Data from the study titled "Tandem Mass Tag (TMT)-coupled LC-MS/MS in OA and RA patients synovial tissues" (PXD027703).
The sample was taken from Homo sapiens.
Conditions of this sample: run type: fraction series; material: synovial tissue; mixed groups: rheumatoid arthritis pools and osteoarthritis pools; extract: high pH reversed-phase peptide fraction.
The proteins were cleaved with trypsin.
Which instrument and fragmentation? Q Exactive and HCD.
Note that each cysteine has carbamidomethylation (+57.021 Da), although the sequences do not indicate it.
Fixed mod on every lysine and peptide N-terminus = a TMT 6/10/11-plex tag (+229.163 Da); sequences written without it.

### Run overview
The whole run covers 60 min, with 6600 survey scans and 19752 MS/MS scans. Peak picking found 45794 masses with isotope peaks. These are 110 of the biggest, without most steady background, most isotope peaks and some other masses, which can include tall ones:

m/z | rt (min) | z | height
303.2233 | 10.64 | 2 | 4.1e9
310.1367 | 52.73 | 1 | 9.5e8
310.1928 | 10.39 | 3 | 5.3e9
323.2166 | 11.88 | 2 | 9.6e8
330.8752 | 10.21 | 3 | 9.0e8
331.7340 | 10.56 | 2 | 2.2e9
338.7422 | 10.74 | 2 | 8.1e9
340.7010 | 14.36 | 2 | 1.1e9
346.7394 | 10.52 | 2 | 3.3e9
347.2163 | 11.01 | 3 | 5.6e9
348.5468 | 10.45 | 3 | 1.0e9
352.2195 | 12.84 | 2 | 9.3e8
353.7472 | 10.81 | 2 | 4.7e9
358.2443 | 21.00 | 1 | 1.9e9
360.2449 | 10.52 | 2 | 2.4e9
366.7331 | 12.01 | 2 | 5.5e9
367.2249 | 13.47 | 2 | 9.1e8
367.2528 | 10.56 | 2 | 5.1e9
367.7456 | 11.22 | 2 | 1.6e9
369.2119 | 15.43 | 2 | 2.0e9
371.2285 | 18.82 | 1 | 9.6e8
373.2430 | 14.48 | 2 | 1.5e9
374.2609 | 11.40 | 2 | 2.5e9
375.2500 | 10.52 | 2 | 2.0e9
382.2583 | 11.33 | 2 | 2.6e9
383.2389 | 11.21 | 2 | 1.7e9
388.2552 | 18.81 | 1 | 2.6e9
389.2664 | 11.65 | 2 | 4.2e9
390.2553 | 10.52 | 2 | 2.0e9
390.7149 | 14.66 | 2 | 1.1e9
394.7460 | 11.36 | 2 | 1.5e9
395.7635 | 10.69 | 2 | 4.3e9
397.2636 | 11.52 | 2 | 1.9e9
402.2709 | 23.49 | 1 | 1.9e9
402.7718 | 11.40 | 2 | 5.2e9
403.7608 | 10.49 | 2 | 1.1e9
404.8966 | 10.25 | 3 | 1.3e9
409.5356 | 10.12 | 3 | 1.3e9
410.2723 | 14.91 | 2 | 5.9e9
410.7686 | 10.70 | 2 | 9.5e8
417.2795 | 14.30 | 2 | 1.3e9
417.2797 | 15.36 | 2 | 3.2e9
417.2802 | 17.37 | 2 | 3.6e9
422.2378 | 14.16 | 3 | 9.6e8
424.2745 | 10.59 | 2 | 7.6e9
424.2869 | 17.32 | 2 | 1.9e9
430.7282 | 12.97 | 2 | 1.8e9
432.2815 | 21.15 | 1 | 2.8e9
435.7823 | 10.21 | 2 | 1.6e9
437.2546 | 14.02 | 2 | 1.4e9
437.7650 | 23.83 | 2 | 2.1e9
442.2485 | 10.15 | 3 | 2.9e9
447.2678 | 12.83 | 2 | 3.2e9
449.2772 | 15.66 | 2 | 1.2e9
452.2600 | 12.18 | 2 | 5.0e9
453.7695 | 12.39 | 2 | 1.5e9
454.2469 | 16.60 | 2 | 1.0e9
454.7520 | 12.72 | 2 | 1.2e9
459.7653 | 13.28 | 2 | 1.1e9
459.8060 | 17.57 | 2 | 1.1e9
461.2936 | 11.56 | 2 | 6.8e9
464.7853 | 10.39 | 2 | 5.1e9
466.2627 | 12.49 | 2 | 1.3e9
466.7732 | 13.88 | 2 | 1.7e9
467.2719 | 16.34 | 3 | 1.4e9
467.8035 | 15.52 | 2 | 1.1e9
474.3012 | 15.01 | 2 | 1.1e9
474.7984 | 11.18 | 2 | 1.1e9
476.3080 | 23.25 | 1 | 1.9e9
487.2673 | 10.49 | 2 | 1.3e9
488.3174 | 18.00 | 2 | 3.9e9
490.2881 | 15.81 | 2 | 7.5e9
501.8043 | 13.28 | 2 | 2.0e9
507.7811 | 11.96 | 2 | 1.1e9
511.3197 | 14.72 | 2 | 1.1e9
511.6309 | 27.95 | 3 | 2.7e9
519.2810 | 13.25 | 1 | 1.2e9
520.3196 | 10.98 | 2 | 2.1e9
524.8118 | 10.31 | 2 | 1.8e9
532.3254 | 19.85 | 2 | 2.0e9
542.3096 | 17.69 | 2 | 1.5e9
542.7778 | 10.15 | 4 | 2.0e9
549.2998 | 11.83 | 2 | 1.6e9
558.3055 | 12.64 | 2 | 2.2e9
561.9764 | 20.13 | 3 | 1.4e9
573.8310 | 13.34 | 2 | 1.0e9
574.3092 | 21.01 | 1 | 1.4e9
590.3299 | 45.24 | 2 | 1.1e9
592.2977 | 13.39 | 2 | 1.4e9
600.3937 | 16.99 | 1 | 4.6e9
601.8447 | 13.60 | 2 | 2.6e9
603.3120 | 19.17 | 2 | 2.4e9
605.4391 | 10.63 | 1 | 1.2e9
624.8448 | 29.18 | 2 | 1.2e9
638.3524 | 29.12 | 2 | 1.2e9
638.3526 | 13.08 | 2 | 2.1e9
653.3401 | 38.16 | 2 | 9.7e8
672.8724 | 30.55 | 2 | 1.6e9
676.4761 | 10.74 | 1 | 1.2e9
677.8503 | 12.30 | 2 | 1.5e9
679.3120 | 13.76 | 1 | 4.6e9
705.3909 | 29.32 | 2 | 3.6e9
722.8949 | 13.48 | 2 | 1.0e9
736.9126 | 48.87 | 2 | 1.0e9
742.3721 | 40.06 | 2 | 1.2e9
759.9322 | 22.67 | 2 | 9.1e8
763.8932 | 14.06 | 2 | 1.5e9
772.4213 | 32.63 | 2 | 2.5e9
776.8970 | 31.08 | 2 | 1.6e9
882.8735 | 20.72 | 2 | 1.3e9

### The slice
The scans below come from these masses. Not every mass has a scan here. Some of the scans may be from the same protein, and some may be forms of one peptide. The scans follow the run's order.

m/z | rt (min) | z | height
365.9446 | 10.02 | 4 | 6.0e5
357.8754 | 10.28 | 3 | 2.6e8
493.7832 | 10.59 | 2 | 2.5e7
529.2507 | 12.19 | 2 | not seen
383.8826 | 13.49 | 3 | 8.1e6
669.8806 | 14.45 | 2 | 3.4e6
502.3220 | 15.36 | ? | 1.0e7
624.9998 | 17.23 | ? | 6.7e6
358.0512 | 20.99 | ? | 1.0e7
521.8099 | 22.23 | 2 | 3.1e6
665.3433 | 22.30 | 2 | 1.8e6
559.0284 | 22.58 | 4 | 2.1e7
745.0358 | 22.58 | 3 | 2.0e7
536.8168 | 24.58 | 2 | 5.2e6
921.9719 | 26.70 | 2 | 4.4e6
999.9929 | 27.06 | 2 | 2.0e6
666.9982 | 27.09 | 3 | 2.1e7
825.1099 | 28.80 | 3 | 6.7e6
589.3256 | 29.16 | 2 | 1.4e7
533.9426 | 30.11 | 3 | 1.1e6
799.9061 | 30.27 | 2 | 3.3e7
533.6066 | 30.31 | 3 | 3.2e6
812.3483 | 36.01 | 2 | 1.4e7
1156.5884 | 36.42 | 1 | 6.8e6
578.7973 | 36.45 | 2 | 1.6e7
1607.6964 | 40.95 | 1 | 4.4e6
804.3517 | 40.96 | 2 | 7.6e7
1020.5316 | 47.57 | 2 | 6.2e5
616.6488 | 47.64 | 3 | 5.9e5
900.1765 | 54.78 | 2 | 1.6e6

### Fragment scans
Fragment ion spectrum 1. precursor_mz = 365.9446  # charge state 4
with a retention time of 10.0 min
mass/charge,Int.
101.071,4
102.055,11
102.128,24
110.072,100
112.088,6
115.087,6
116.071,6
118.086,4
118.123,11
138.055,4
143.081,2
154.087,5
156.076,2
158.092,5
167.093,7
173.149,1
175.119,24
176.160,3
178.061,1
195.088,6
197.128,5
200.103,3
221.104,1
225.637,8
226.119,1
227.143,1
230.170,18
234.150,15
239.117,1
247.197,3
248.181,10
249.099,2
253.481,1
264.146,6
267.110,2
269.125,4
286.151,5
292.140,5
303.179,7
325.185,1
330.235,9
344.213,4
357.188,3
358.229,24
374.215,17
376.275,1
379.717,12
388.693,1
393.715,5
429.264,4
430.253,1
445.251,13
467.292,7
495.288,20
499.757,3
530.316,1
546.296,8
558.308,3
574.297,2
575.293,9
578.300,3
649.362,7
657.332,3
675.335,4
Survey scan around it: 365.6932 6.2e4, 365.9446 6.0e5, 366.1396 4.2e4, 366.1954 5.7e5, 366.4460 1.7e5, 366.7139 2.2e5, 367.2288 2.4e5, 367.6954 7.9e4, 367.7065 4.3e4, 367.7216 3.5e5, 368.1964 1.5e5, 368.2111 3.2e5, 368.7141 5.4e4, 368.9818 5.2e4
First choice: QHPGHETAAQR (prob. 0.99)
Source protein: Isoform 3 of Inosine-5'-monophosphate dehydrogenase 1 (IMPDH1, P20839-3) (or a close relative)
Peaks accounted for:
| m/z | ion |
|---|---|
| 175.12 | y1 |
| 303.18 | y2 |
| 374.22 | y3 |
| 445.25 | y4 |
| 546.30 | y5 |
| 358.23 | b1 |
| 495.29 | b2 |
| 649.36 | b4 |
| 325.19 | b4^2+ |
| 393.72 | b5^2+ |
| 158.09 | y1-17 |
| 286.15 | y2-17 |
| 357.19 | y3-17 |
| 657.33 | y6-18 |
| 499.76 | b7-18^2+ |
| 330.24 | a1 |
| 467.29 | a2 |
| 115.09 | int(AA-28) |
| 143.08 | int(AA) |
| 167.09 | int(GH-28) |
| 195.09 | int(GH) |
| 200.10 | int(AQ) |
| 249.10 | int(HE-18) |
| 267.11 | int(HE) |
| 292.14 | int(HPG) |
| 101.07 | immonium Q |
| 102.06 | immonium E |
| 110.07 | immonium H |
| 112.09 | immonium R-17 |
| 230.17 | intact tag |

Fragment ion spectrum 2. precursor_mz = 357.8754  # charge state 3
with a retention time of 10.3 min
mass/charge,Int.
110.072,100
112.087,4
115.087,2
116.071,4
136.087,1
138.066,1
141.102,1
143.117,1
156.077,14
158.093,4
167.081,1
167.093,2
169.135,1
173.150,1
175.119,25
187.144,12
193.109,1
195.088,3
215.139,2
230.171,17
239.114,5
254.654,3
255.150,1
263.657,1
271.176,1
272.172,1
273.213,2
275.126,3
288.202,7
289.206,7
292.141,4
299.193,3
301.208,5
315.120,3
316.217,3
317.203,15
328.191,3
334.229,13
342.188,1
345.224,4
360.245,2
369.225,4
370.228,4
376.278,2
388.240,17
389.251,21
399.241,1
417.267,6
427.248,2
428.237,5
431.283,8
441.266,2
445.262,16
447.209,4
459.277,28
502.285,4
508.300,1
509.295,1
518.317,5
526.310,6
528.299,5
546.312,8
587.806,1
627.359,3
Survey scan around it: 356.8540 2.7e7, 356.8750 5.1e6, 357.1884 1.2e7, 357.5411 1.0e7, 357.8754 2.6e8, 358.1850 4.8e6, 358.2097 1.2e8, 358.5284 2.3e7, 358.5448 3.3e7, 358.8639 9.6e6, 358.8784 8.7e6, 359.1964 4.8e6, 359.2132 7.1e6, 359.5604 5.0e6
First choice: SQTHTIR (prob. 0.99)
Source protein: Proteoglycan 4 (PRG4, Q92954)
Peaks accounted for:
| m/z | ion |
|---|---|
| 175.12 | y1 |
| 288.20 | y2 |
| 389.25 | y3 |
| 526.31 | y4 |
| 263.66 | y4^2+ |
| 627.36 | y5 |
| 317.20 | b1 |
| 445.26 | b2 |
| 546.31 | b3 |
| 342.19 | b4^2+ |
| 158.09 | y1-17 |
| 271.18 | y2-17 |
| 508.30 | y4-18 |
| 254.65 | y4-18^2+ |
| 427.25 | b2-18 |
| 428.24 | b2-17 |
| 528.30 | b3-18 |
| 289.21 | a1 |
| 417.27 | a2 |
| 518.32 | a3 |
| 187.14 | int(TI-28) |
| 215.14 | int(TI) |
| 239.11 | int(TH) |
| 110.07 | immonium H |
| 112.09 | immonium R-17 |
| 230.17 | intact tag |

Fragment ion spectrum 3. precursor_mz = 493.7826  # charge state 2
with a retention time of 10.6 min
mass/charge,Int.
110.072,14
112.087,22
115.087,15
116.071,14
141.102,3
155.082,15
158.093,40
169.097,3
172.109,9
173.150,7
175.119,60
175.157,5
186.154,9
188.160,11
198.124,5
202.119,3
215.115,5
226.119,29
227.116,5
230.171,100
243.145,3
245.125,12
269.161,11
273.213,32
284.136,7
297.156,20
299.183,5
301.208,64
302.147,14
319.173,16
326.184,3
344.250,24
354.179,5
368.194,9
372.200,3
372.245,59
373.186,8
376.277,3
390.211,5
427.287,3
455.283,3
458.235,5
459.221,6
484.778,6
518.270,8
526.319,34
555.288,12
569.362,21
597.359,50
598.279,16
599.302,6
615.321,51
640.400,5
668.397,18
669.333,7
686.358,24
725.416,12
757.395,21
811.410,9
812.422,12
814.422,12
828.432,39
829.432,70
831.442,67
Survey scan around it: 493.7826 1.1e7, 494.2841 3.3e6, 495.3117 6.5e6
First choice: AAPGAAGSR (prob. 0.99)
Source protein: Histone H1.10 (H1-10, Q92522)
Peaks accounted for:
| m/z | ion |
|---|---|
| 175.12 | y1 |
| 319.17 | y3 |
| 390.21 | y4 |
| 518.27 | y6 |
| 615.32 | y7 |
| 686.36 | y8 |
| 301.21 | b1 |
| 372.25 | b2 |
| 526.32 | b4 |
| 597.36 | b5 |
| 668.40 | b6 |
| 725.42 | b7 |
| 158.09 | y1-17 |
| 245.13 | y2-17 |
| 302.15 | y3-17 |
| 372.20 | y4-18 |
| 373.19 | y4-17 |
| 669.33 | y8-17 |
| 273.21 | a1 |
| 344.25 | a2 |
| 569.36 | a5 |
| 640.40 | a6 |
| 484.78 | precursor-18^2+ |
| 141.10 | int(AP-28) |
| 155.08 | int(PG) |
| 169.10 | int(AP) |
| 226.12 | int(APG) |
| 297.16 | int(APGA) |
| 354.18 | int(PGAAG) |
| 112.09 | immonium R-17 |
| 230.17 | intact tag |

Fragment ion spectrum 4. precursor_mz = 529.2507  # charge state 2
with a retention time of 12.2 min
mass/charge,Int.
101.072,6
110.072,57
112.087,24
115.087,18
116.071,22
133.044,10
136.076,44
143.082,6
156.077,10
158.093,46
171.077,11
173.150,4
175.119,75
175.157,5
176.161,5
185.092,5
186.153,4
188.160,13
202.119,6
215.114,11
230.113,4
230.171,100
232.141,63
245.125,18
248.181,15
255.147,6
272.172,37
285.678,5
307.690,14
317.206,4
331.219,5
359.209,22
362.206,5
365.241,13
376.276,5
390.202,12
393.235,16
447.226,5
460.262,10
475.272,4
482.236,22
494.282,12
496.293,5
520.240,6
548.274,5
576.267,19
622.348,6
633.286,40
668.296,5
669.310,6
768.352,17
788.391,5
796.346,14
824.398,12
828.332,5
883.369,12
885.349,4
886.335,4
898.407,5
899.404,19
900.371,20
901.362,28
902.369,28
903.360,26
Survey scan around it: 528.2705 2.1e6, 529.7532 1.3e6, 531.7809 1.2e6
First choice: CGEGYSR (prob. 0.98)
Source protein: Proteoglycan 4 (PRG4, Q92954)
Peaks accounted for:
| m/z | ion |
|---|---|
| 175.12 | y1 |
| 482.24 | y4 |
| 668.30 | y6 |
| 390.20 | b1 |
| 447.23 | b2 |
| 576.27 | b3 |
| 633.29 | b4 |
| 796.35 | b5 |
| 883.37 | b6 |
| 158.09 | y1-17 |
| 245.13 | y2-17 |
| 362.21 | a1 |
| 548.27 | a3 |
| 768.35 | a5 |
| 520.24 | precursor-18^2+ |
| 112.09 | immonium R-17 |
| 133.04 | immonium C(cam) |
| 136.08 | immonium Y |
| 230.17 | intact tag |

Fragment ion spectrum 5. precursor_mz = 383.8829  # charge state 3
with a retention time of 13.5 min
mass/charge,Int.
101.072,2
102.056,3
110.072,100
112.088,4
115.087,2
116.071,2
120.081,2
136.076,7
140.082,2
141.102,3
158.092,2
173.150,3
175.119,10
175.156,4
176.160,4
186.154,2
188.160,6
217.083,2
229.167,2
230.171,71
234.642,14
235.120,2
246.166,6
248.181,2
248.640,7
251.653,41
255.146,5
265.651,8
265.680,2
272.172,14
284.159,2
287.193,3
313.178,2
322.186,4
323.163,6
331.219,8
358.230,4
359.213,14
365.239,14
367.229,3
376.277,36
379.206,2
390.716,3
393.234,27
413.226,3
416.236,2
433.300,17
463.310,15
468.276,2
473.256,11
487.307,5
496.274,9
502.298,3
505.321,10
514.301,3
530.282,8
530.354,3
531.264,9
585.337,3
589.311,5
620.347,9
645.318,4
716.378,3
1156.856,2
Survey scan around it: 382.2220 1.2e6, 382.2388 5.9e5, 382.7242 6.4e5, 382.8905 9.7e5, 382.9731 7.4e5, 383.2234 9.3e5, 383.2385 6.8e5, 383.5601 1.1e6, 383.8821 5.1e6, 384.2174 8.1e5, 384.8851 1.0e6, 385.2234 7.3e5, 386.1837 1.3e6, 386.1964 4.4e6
First choice: GEGM[+15.9949]GPK (prob. 0.35)
Source protein: Hydrocephalus-inducing protein homolog (HYDIN, Q4G0P3), if the peptide is right
Peaks accounted for:
| m/z | ion |
|---|---|
| 376.28 | y1 |
| 530.35 | y3 |
| 265.68 | y3^2+ |
| 287.19 | b1 |
| 416.24 | b2 |
| 473.26 | b3 |
| 102.06 | immonium E |
| 230.17 | intact tag |

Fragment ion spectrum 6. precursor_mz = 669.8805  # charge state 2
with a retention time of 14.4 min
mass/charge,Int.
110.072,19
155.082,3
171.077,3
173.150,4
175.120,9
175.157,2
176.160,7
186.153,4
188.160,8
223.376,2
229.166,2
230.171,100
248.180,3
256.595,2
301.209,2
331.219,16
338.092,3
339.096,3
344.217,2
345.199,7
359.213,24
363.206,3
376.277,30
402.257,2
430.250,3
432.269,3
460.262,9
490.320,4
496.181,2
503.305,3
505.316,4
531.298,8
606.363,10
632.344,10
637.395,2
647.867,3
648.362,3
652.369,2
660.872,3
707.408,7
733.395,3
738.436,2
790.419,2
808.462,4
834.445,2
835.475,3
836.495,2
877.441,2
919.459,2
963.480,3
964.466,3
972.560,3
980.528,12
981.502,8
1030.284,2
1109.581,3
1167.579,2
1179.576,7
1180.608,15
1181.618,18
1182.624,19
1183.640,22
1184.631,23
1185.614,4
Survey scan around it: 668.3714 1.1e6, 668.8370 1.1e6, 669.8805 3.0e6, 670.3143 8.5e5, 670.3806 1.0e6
First choice: ETATTTEK (prob. 0.99)
Source protein: Proteoglycan 4 (PRG4, Q92954)
Peaks accounted for:
| m/z | ion |
|---|---|
| 376.28 | y1 |
| 505.32 | y2 |
| 606.36 | y3 |
| 707.41 | y4 |
| 808.46 | y5 |
| 980.53 | y7 |
| 359.21 | b1 |
| 460.26 | b2 |
| 531.30 | b3 |
| 632.34 | b4 |
| 733.40 | b5 |
| 834.45 | b6 |
| 963.48 | b7 |
| 345.20 | y4-18^2+ |
| 331.22 | a1 |
| 432.27 | a2 |
| 503.31 | a3 |
| 660.87 | precursor-18^2+ |
| 230.17 | intact tag |

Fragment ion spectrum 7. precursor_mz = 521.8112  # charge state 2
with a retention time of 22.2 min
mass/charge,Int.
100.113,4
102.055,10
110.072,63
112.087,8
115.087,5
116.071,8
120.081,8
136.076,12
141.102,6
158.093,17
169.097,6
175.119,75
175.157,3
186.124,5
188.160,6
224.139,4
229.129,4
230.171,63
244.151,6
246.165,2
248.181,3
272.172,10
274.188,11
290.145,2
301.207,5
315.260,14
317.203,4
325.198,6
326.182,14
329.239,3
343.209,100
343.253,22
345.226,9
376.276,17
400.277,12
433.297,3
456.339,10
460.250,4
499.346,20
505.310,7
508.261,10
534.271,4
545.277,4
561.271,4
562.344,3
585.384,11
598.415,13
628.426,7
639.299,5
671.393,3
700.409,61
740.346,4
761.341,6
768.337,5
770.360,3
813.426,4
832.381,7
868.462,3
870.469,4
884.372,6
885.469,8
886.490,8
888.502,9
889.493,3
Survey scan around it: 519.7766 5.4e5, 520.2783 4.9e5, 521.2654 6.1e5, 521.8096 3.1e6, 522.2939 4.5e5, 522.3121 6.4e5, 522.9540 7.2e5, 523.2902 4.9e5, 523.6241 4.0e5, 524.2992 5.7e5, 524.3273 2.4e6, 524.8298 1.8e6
First choice: IIEDPAR (prob. 0.50)
Source protein: Echinoderm microtubule-associated protein-like 2 (EML2, O95834), if the peptide is right
Peaks accounted for:
| m/z | ion |
|---|---|
| 175.12 | y1 |
| 343.21 | y3 |
| 343.25 | b1 |
| 456.34 | b2 |
| 585.38 | b3 |
| 700.41 | b4 |
| 158.09 | y1-17 |
| 229.13 | y2-17 |
| 325.20 | y3-18 |
| 326.18 | y3-17 |
| 315.26 | a1 |
| 141.10 | int(PA-28) |
| 169.10 | int(PA) |
| 102.06 | immonium E |
| 112.09 | immonium R-17 |
| 230.17 | intact tag |

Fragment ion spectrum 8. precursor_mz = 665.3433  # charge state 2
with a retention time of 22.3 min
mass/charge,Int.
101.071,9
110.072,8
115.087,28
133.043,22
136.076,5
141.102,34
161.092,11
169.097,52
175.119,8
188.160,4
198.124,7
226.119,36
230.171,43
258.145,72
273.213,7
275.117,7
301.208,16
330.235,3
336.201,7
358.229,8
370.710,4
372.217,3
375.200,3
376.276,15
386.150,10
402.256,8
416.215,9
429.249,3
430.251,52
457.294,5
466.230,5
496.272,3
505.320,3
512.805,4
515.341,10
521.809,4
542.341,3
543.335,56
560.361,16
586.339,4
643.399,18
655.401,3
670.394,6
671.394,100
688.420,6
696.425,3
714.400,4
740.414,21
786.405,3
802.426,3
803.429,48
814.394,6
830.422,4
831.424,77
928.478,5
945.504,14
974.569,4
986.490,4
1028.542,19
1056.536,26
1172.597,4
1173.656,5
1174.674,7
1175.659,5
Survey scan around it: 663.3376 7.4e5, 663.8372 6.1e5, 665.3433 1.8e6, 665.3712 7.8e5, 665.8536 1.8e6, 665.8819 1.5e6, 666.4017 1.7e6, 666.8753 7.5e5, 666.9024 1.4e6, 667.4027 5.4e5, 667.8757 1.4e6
First choice: no confident match

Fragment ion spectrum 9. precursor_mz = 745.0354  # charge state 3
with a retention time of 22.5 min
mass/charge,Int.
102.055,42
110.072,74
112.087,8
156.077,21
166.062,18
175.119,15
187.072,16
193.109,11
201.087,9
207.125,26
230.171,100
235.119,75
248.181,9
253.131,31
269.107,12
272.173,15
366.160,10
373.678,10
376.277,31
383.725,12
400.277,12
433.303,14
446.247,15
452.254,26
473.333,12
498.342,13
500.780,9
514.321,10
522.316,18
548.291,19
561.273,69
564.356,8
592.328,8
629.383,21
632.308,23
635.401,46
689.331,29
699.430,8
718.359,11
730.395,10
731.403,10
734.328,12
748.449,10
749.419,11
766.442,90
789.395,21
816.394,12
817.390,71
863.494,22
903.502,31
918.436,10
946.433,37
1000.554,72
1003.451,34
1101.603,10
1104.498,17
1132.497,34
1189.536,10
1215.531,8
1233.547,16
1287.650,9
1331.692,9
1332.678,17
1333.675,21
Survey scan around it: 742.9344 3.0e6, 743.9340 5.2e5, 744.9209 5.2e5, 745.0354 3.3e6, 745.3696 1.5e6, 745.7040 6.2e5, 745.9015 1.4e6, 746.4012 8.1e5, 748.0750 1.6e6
First choice: SEDAGGAEGETPHMLLRPH (prob. 0.99)
Source protein: Proteoglycan 4 (PRG4, Q92954)
Peaks accounted for:
| m/z | ion |
|---|---|
| 156.08 | y1 |
| 253.13 | y2 |
| 522.32 | y4 |
| 635.40 | y5 |
| 766.44 | y6 |
| 383.73 | y6^2+ |
| 903.50 | y7 |
| 452.25 | y7^2+ |
| 1000.55 | y8 |
| 500.78 | y8^2+ |
| 1101.60 | y9 |
| 446.25 | b2 |
| 561.27 | b3 |
| 632.31 | b4 |
| 689.33 | b5 |
| 817.39 | b7 |
| 946.43 | b8 |
| 1003.45 | b9 |
| 1132.50 | b10 |
| 1233.55 | b11 |
| 734.33 | b13^2+ |
| 235.12 | y2-18 |
| 749.42 | y6-17 |
| 1215.53 | b11-18 |
| 789.40 | a7 |
| 918.44 | a8 |
| 1104.50 | a10 |
| 187.07 | int(DA) |
| 201.09 | int(AE) |
| 269.11 | int(HM) |
| 366.16 | int(PHM) |
| 514.32 | int(MLLR) |
| 592.33 | int(PHMLL) |
| 102.06 | immonium E |
| 110.07 | immonium H |
| 112.09 | immonium R-17 |
| 230.17 | intact tag |

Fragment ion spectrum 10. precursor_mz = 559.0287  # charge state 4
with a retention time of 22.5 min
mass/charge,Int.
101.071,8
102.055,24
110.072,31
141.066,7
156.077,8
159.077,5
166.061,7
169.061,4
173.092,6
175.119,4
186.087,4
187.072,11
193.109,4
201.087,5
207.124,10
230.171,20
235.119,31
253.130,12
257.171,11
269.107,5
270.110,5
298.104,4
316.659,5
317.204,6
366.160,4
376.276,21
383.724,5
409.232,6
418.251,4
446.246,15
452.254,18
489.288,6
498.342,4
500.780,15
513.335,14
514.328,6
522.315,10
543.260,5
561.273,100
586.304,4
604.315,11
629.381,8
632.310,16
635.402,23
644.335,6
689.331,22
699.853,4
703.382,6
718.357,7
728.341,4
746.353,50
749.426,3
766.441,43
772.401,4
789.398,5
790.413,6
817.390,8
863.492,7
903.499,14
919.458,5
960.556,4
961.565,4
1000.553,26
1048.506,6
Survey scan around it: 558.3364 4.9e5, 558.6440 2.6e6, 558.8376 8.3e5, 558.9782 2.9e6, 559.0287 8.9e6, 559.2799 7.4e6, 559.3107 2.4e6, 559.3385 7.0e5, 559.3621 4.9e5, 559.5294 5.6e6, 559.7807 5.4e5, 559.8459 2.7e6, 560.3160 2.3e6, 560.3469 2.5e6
The same neutral mass as scan 9, in a different charge state and at about the same time. Recurring here: scan 9's y4, y5, y6, y6^2+, y7, y7^2+, y8 and y8^2+.
First choice: SEDAGGAEGETPHMLLRPH (prob. 0.99)
Source protein: Proteoglycan 4 (PRG4, Q92954)
Peaks accounted for:
| m/z | ion |
|---|---|
| 156.08 | y1 |
| 253.13 | y2 |
| 409.23 | y3 |
| 522.32 | y4 |
| 635.40 | y5 |
| 766.44 | y6 |
| 383.72 | y6^2+ |
| 903.50 | y7 |
| 452.25 | y7^2+ |
| 1000.55 | y8 |
| 500.78 | y8^2+ |
| 644.34 | y11^2+ |
| 317.20 | b1 |
| 446.25 | b2 |
| 561.27 | b3 |
| 632.31 | b4 |
| 689.33 | b5 |
| 746.35 | b6 |
| 817.39 | b7 |
| 235.12 | y2-18 |
| 699.85 | y12-18^2+ |
| 543.26 | b3-18 |
| 728.34 | b6-18 |
| 418.25 | a2 |
| 604.32 | a4 |
| 718.36 | a6 |
| 789.40 | a7 |
| 159.08 | int(DA-28) |
| 173.09 | int(AE-28) |
| 186.09 | int(AGG) |
| 187.07 | int(DA) |
| 201.09 | int(AE) |
| 269.11 | int(HM) |
| 366.16 | int(PHM) |
| 102.06 | immonium E |
| 110.07 | immonium H |
| 230.17 | intact tag |

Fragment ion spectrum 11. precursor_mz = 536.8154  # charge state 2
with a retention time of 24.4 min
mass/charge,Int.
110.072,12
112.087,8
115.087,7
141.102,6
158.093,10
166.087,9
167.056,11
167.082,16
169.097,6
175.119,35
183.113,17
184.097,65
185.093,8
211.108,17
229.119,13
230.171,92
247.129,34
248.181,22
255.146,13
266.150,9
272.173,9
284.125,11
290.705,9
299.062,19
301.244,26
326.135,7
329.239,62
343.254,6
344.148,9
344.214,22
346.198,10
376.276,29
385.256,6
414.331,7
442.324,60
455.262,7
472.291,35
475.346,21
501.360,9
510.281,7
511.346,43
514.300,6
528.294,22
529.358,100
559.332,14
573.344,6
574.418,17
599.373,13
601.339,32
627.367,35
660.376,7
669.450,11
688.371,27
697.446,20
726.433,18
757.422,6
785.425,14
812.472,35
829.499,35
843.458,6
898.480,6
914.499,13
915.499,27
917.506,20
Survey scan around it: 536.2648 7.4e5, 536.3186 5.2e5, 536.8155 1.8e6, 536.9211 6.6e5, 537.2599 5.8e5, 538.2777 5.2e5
First choice: SLEEIPR (prob. 0.90)
Source protein: Sterol 26-hydroxylase, mitochondrial (CYP27A1, Q02318)
Peaks accounted for:
| m/z | ion |
|---|---|
| 175.12 | y1 |
| 272.17 | y2 |
| 385.26 | y3 |
| 514.30 | y4 |
| 559.33 | b3 |
| 688.37 | b4 |
| 158.09 | y1-17 |
| 255.15 | y2-17 |
| 660.38 | a4 |
| 528.29 | precursor-17^2+ |
| 112.09 | immonium R-17 |
| 230.17 | intact tag |

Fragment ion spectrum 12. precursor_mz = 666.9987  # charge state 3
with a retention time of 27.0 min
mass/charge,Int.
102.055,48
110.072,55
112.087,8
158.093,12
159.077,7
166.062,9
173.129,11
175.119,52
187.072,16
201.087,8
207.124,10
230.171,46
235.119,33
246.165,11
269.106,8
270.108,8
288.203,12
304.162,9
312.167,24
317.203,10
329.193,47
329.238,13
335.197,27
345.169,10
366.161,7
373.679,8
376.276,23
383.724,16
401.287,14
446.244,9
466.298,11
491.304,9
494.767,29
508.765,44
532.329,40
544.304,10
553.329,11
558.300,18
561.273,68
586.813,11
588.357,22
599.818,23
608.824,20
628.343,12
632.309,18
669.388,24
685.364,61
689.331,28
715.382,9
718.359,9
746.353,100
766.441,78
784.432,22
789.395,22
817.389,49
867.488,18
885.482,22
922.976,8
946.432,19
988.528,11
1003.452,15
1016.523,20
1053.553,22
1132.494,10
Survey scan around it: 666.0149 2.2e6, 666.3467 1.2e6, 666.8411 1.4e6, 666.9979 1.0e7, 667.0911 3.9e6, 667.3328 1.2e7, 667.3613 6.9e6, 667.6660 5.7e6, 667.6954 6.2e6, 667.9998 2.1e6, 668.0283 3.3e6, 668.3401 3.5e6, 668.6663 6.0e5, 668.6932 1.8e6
Against scan 9, the neutral mass is about 234.11 Da lighter. Recurring here: that scan's b2, b3, b4, b5, b7, b8, b9 and b10. Moved by the same mass, divided by the ion's charge: that scan's y4 to 288.20 (y2 here), y5 to 401.29 (y3 here), y6 to 532.33 (y4 here), y7 to 669.39 (y5 here), y7^2+ to 335.20 (y5^2+ here).
First choice: SEDAGGAEGETPHMLLR (prob. 0.99)
Source protein: Proteoglycan 4 (PRG4, Q92954)
Peaks accounted for:
| m/z | ion |
|---|---|
| 175.12 | y1 |
| 288.20 | y2 |
| 401.29 | y3 |
| 532.33 | y4 |
| 669.39 | y5 |
| 335.20 | y5^2+ |
| 766.44 | y6 |
| 383.72 | y6^2+ |
| 867.49 | y7 |
| 1053.55 | y9 |
| 317.20 | b1 |
| 446.24 | b2 |
| 561.27 | b3 |
| 632.31 | b4 |
| 689.33 | b5 |
| 746.35 | b6 |
| 817.39 | b7 |
| 946.43 | b8 |
| 1003.45 | b9 |
| 1132.49 | b10 |
| 158.09 | y1-17 |
| 718.36 | a6 |
| 789.40 | a7 |
| 159.08 | int(DA-28) |
| 187.07 | int(DA) |
| 201.09 | int(AE) |
| 207.12 | int(PH-28) |
| 235.12 | int(PH) |
| 269.11 | int(HM) |
| 366.16 | int(PHM) |
| 102.06 | immonium E |
| 110.07 | immonium H |
| 112.09 | immonium R-17 |
| 230.17 | intact tag |

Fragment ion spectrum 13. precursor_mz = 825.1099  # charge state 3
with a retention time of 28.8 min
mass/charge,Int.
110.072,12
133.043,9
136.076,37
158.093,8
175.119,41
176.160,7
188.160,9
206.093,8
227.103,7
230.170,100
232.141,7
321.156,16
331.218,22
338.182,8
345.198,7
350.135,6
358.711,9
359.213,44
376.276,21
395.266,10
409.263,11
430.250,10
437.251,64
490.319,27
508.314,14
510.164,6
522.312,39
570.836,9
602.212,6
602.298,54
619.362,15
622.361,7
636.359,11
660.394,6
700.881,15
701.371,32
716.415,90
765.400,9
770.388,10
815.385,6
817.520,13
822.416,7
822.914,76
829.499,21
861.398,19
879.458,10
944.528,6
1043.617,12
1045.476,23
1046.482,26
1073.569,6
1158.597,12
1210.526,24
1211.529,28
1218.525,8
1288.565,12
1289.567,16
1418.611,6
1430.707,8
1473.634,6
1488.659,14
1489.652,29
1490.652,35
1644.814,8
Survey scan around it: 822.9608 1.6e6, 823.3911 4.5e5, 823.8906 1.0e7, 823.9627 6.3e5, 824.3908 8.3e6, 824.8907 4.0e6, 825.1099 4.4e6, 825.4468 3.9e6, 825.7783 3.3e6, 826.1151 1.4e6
First choice: ETKPEPMEEDLPENK (prob. 0.99)
Source protein: Stress-induced-phosphoprotein 1 (STIP1, P31948)
Peaks accounted for:
| m/z | ion |
|---|---|
| 376.28 | y1 |
| 490.32 | y2 |
| 619.36 | y3 |
| 716.42 | y4 |
| 358.71 | y4^2+ |
| 829.50 | y5 |
| 944.53 | y6 |
| 1073.57 | y7 |
| 1430.71 | y10 |
| 359.21 | b1 |
| 817.52 | b3 |
| 409.26 | b3^2+ |
| 1043.62 | b5 |
| 522.31 | b5^2+ |
| 570.84 | b6^2+ |
| 636.36 | b7^2+ |
| 700.88 | b8^2+ |
| 765.40 | b9^2+ |
| 1644.81 | b10 |
| 822.91 | b10^2+ |
| 879.46 | b11^2+ |
| 331.22 | a1 |
| 602.21 | int(PMEED) |
| 230.17 | intact tag |
Likely also present: EAGDVCYADVYR/2 at m/z 823.89, with y1 175.12, y2 338.18, b2 430.25, y3 437.25, b4 602.30, b5 701.37, b6 861.40, y8 1045.48, b9 1210.53, y11 1288.57

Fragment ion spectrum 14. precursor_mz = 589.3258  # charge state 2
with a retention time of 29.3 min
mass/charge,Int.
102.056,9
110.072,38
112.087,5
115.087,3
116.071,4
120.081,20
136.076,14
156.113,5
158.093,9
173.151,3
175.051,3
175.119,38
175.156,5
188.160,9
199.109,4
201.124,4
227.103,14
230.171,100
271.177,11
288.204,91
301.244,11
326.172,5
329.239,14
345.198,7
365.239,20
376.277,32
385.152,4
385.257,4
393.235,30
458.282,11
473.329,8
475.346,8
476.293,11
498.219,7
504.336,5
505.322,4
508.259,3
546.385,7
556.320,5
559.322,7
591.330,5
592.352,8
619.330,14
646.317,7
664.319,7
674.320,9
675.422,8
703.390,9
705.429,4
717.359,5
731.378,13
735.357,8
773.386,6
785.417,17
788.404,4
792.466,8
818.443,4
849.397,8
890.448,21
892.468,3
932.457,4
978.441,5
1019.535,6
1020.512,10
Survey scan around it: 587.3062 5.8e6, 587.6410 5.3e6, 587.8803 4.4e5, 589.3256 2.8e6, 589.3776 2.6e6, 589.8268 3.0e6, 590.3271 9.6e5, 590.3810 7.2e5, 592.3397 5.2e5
First choice: YPEVGDLR (prob. 0.95)
Source protein: Transmembrane protein 43 (TMEM43, Q9BTV4)
Peaks accounted for:
| m/z | ion |
|---|---|
| 175.12 | y1 |
| 288.20 | y2 |
| 559.32 | y5 |
| 785.42 | y7 |
| 393.24 | b1 |
| 619.33 | b3 |
| 890.45 | b6 |
| 158.09 | y1-17 |
| 271.18 | y2-17 |
| 365.24 | a1 |
| 591.33 | a3 |
| 326.17 | int(PEV) |
| 498.22 | int(PEVGD) |
| 102.06 | immonium E |
| 112.09 | immonium R-17 |
| 136.08 | immonium Y |
| 230.17 | intact tag |

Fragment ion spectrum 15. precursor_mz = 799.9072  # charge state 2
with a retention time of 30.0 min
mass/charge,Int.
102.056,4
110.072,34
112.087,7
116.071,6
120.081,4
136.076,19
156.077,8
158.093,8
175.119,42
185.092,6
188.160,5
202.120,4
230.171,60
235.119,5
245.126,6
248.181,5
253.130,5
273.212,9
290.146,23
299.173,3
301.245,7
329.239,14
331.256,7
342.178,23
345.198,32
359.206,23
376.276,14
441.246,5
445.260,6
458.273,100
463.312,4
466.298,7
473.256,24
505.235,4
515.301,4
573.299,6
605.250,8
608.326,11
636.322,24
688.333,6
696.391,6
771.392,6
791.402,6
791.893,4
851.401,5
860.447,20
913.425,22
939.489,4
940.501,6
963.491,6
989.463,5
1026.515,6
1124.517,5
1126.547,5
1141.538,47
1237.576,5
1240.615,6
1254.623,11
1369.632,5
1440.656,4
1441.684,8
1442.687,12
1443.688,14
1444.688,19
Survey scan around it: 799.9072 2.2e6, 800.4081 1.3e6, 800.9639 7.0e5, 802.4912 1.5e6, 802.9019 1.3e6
First choice: DQYYNIDVPSR (prob. 0.99)
Source protein: Proteoglycan 4 (PRG4, Q92954)
Peaks accounted for:
| m/z | ion |
|---|---|
| 175.12 | y1 |
| 359.21 | y3 |
| 458.27 | y4 |
| 573.30 | y5 |
| 963.49 | y8 |
| 1126.55 | y9 |
| 1254.62 | y10 |
| 345.20 | b1 |
| 473.26 | b2 |
| 636.32 | b3 |
| 913.43 | b5 |
| 1026.52 | b6 |
| 1141.54 | b7 |
| 1240.62 | b8 |
| 158.09 | y1-17 |
| 245.13 | y2-17 |
| 342.18 | y3-17 |
| 441.25 | y4-17 |
| 1237.58 | y10-17 |
| 1124.52 | b7-17 |
| 445.26 | a2 |
| 608.33 | a3 |
| 791.40 | precursor-17^2+ |
| 185.09 | int(PS) |
| 112.09 | immonium R-17 |
| 136.08 | immonium Y |
| 230.17 | intact tag |

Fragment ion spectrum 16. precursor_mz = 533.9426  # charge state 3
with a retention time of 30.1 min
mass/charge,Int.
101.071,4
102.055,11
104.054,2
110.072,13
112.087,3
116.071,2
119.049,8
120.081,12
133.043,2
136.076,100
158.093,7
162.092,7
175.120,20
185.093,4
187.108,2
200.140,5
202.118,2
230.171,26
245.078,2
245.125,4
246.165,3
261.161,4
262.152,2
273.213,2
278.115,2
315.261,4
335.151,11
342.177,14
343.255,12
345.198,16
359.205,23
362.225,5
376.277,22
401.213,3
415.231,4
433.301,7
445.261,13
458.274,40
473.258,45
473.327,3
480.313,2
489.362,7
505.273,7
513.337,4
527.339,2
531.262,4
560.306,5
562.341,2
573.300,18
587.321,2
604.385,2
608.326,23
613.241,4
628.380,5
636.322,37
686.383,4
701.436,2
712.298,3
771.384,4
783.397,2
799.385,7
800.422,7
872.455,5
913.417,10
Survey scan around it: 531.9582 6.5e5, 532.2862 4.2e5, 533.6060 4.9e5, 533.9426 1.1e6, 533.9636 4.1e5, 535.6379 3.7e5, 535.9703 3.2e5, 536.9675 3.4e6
First choice: DQYYNIDVPSR at M+1 (prob. 0.99)
Source protein: Proteoglycan 4 (PRG4, Q92954)
Peaks accounted for:
| m/z | ion |
|---|---|
| 175.12 | y1 |
| 262.15 | y2 |
| 359.21 | y3 |
| 458.27 | y4 |
| 573.30 | y5 |
| 686.38 | y6 |
| 800.42 | y7 |
| 345.20 | b1 |
| 473.26 | b2 |
| 636.32 | b3 |
| 799.39 | b4 |
| 158.09 | y1-17 |
| 245.13 | y2-17 |
| 342.18 | y3-17 |
| 783.40 | y7-17 |
| 445.26 | a2 |
| 608.33 | a3 |
| 185.09 | int(PS) |
| 278.12 | int(YN) |
| 101.07 | immonium Q |
| 112.09 | immonium R-17 |
| 136.08 | immonium Y |
| 230.17 | intact tag |

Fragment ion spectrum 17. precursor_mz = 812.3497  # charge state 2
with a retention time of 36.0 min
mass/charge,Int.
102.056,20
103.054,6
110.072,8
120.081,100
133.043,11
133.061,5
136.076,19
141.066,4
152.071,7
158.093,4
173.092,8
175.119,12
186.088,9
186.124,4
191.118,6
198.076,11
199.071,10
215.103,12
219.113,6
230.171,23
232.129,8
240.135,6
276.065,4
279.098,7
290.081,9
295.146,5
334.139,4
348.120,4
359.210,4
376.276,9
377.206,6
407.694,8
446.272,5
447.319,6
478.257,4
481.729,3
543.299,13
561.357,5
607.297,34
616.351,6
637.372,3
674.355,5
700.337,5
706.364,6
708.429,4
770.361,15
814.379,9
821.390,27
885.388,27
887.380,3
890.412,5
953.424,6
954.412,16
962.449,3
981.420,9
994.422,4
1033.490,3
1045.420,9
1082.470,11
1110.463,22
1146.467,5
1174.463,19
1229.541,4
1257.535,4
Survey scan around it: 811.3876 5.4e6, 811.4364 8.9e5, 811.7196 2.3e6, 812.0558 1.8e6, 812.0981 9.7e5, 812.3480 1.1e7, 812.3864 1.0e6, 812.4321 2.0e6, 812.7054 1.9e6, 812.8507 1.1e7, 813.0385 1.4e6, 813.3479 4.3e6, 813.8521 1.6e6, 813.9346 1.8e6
First choice: M[+15.9949]TEYDCEFANV (prob. 0.99)
Source protein: Dermatopontin (DPT, Q07507)
Peaks accounted for:
| m/z | ion |
|---|---|
| 232.13 | y2 |
| 377.21 | b1 |
| 478.26 | b2 |
| 607.30 | b3 |
| 770.36 | b4 |
| 885.39 | b5 |
| 1045.42 | b6 |
| 1174.46 | b7 |
| 215.10 | y2-17 |
| 543.30 | b3-64 |
| 706.36 | b4-64 |
| 821.39 | b5-64 |
| 981.42 | b6-64 |
| 1110.46 | b7-64 |
| 1257.54 | b8-64 |
| 1146.47 | a7 |
| 102.06 | immonium E |
| 120.08 | immonium F |
| 133.04 | immonium C(cam) |
| 136.08 | immonium Y |
| 230.17 | intact tag |

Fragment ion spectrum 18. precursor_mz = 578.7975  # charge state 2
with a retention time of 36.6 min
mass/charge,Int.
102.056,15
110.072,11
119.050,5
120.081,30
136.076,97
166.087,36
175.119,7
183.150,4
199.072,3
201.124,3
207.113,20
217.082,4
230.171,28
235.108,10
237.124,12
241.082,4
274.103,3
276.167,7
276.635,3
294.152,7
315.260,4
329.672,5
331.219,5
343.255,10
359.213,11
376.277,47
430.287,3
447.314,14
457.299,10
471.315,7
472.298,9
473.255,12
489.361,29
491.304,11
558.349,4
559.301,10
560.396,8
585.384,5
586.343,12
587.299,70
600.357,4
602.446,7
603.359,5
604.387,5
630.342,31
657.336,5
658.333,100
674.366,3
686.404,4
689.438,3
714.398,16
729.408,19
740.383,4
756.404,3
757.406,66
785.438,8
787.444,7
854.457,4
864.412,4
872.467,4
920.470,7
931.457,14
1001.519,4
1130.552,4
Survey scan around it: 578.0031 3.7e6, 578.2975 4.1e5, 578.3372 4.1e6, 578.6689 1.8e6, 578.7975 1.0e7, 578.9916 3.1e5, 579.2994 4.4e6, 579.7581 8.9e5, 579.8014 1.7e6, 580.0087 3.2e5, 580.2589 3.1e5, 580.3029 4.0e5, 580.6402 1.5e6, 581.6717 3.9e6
First choice: ENNAVYAF (prob. 0.99)
Source protein: Adapter SH3BGRL (SH3BGRL, O75368)
Peaks accounted for:
| m/z | ion |
|---|---|
| 166.09 | y1 |
| 237.12 | y2 |
| 359.21 | b1 |
| 473.26 | b2 |
| 587.30 | b3 |
| 658.33 | b4 |
| 757.41 | b5 |
| 920.47 | b6 |
| 740.38 | b5-17 |
| 331.22 | a1 |
| 559.30 | a3 |
| 630.34 | a4 |
| 729.41 | a5 |
| 207.11 | int(YA-28) |
| 235.11 | int(YA) |
| 102.06 | immonium E |
| 120.08 | immonium F |
| 136.08 | immonium Y |
| 230.17 | intact tag |

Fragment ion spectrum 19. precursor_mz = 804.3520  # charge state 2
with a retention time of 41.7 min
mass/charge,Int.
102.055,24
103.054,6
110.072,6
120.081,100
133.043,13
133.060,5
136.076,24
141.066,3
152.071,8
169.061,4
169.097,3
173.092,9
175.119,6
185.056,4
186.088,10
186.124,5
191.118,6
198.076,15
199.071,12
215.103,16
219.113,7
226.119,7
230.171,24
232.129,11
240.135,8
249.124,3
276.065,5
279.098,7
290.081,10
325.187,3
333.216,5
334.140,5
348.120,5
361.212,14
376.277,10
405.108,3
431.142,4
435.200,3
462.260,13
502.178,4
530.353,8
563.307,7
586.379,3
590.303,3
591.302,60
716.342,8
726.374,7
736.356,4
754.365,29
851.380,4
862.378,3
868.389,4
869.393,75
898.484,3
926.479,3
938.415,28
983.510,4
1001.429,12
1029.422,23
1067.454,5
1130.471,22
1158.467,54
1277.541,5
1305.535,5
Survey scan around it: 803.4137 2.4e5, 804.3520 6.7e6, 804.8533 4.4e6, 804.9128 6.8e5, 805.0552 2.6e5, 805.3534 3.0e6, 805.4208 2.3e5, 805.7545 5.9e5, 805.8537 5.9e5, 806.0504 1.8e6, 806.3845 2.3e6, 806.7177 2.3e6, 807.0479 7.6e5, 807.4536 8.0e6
Against scan 17, this peptide measures about 16.00 Da lighter. Recurring here: that scan's y2. Shifted by that mass: that scan's b1 to 361.21, b2 to 462.26, b3 to 591.30, b4 to 754.37, b5 to 869.39.
First choice: MTEYDCEFANV (prob. 0.99)
Source protein: Dermatopontin (DPT, Q07507)
Peaks accounted for:
| m/z | ion |
|---|---|
| 232.13 | y2 |
| 361.21 | b1 |
| 462.26 | b2 |
| 591.30 | b3 |
| 754.37 | b4 |
| 869.39 | b5 |
| 1029.42 | b6 |
| 1158.47 | b7 |
| 1305.54 | b8 |
| 215.10 | y2-17 |
| 736.36 | b4-18 |
| 851.38 | b5-18 |
| 333.22 | a1 |
| 563.31 | a3 |
| 726.37 | a4 |
| 1001.43 | a6 |
| 1130.47 | a7 |
| 1277.54 | a8 |
| 186.09 | int(AN) |
| 191.12 | int(FA-28) |
| 219.11 | int(FA) |
| 276.07 | int(DC) |
| 279.10 | int(YD) |
| 290.08 | int(CE) |
| 405.11 | int(DCE) |
| 102.06 | immonium E |
| 120.08 | immonium F |
| 133.04 | immonium C(cam) |
| 136.08 | immonium Y |
| 230.17 | intact tag |

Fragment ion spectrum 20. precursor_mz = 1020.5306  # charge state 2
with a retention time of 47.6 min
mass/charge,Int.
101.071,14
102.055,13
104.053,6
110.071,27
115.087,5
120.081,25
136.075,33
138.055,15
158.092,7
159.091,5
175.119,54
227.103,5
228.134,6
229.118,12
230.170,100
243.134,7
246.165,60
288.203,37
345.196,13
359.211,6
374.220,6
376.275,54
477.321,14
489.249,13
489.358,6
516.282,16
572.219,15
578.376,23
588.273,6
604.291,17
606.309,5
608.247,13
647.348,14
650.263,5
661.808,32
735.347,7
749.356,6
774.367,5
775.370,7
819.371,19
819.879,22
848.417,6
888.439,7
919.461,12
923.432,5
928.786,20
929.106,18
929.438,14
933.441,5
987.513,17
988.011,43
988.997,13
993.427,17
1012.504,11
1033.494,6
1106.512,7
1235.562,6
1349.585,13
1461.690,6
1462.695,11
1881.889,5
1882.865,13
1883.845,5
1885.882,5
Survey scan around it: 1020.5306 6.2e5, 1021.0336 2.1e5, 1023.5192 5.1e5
First choice: GSTMEEELENITTK (prob. 0.99)
Source protein: Cytosolic phospholipase A2 (PLA2G4A, P47712)
Peaks accounted for:
| m/z | ion |
|---|---|
| 376.28 | y1 |
| 477.32 | y2 |
| 578.38 | y3 |
| 374.22 | b2 |
| 606.31 | b4 |
| 735.35 | b5 |
| 993.43 | b7 |
| 1106.51 | b8 |
| 1235.56 | b9 |
| 1349.59 | b10 |
| 1462.70 | b11 |
| 102.06 | immonium E |
| 104.05 | immonium M |
| 230.17 | intact tag |

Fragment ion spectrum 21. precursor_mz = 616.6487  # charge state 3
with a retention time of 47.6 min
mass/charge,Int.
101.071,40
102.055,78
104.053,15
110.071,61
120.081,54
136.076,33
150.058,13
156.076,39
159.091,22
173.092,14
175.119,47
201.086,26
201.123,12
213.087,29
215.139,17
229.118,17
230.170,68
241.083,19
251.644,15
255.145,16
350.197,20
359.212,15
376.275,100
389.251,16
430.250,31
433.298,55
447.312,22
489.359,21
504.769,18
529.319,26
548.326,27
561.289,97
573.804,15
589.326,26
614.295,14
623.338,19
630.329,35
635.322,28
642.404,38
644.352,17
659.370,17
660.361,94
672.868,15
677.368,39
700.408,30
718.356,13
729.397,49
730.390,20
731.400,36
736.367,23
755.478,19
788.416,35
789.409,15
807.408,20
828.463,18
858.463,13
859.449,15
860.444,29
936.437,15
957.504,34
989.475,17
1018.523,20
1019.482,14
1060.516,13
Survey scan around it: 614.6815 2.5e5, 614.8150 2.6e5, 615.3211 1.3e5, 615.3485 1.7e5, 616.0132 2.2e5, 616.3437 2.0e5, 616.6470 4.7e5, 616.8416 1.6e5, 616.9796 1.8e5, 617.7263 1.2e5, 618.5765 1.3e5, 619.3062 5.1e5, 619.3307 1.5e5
First choice: EAMVQAEEAAAEITR (prob. 0.90)
Source protein: Nucleolar protein 56 (NOP56, O00567)
Peaks accounted for:
| m/z | ion |
|---|---|
| 175.12 | y1 |
| 389.25 | y3 |
| 589.33 | y5 |
| 731.40 | y7 |
| 860.44 | y8 |
| 989.48 | y9 |
| 1060.52 | y10 |
| 359.21 | b1 |
| 430.25 | b2 |
| 561.29 | b3 |
| 660.36 | b4 |
| 788.42 | b5 |
| 859.45 | b6 |
| 635.32 | y12-18^2+ |
| 736.37 | y14-18^2+ |
| 101.07 | immonium Q |
| 102.06 | immonium E |
| 104.05 | immonium M |
| 230.17 | intact tag |

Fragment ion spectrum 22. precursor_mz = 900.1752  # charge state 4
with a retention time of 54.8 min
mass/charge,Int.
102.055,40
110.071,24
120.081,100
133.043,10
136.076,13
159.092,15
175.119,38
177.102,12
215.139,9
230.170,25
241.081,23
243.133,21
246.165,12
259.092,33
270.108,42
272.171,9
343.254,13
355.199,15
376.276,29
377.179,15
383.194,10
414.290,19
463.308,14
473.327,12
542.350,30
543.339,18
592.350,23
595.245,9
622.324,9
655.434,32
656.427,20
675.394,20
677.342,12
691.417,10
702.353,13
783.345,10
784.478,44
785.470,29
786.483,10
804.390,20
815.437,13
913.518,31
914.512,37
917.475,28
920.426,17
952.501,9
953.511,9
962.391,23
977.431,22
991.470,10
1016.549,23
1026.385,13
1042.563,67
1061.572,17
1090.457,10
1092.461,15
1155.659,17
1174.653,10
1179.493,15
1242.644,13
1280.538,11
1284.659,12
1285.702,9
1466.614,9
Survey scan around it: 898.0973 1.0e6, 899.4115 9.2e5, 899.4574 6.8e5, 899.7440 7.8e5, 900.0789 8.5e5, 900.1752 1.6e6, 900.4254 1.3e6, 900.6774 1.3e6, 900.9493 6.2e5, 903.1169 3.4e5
First choice: no confident match

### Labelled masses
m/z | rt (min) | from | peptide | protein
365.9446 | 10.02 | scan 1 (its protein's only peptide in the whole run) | QHPGHETAAQR | IMPDH1 (or a close relative) (rests on one peptide)
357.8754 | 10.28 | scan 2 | SQTHTIR | PRG4
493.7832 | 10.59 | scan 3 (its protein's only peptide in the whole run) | AAPGAAGSR | H1-10 (rests on one peptide)
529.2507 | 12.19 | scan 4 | CGEGYSR | PRG4
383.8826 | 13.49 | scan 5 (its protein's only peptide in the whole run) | GEGM[+15.9949]GPK (only a guess) | HYDIN, if the peptide is right (rests on one peptide)
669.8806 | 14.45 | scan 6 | ETATTTEK | PRG4
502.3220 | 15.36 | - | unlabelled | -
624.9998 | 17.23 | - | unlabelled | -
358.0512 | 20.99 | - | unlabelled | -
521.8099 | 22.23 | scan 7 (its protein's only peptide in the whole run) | IIEDPAR (uncertain) | EML2, if the peptide is right (rests on one peptide)
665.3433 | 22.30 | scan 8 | unlabelled | -
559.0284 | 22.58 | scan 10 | SEDAGGAEGETPHMLLRPH | PRG4
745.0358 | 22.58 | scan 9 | SEDAGGAEGETPHMLLRPH | PRG4
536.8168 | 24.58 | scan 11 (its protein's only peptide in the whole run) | SLEEIPR | CYP27A1 (rests on one peptide)
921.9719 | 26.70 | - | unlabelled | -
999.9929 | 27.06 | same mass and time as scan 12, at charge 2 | SEDAGGAEGETPHMLLR | PRG4
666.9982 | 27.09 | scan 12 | SEDAGGAEGETPHMLLR | PRG4
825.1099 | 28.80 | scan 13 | ETKPEPMEEDLPENK | STIP1
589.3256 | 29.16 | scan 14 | YPEVGDLR | TMEM43
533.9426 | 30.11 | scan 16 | DQYYNIDVPSR at M+1 | PRG4
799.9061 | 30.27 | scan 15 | DQYYNIDVPSR | PRG4
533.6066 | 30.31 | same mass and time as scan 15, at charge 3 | DQYYNIDVPSR | PRG4
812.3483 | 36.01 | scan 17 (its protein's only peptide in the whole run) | M[+15.9949]TEYDCEFANV | DPT (rests on one peptide)
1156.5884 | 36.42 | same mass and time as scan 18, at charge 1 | ENNAVYAF | SH3BGRL
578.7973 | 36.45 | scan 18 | ENNAVYAF | SH3BGRL
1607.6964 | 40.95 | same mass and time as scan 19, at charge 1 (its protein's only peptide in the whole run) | MTEYDCEFANV | DPT (rests on one peptide)
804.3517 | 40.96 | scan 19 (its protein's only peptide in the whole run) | MTEYDCEFANV | DPT (rests on one peptide)
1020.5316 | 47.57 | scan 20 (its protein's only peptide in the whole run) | GSTMEEELENITTK | PLA2G4A (rests on one peptide)
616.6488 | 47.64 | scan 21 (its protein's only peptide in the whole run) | EAMVQAEEAAAEITR | NOP56 (rests on one peptide)
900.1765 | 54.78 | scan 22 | unlabelled | -

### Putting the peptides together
- Scans 2, 4, 6, 9, 10, 12, 15 and 16: 6 peptides of Proteoglycan 4 (PRG4, Q92954). These scans cover residues 34-40, 940-947, 1094-1112, 1311-1317 and 1373-1383 of its 1404 residues.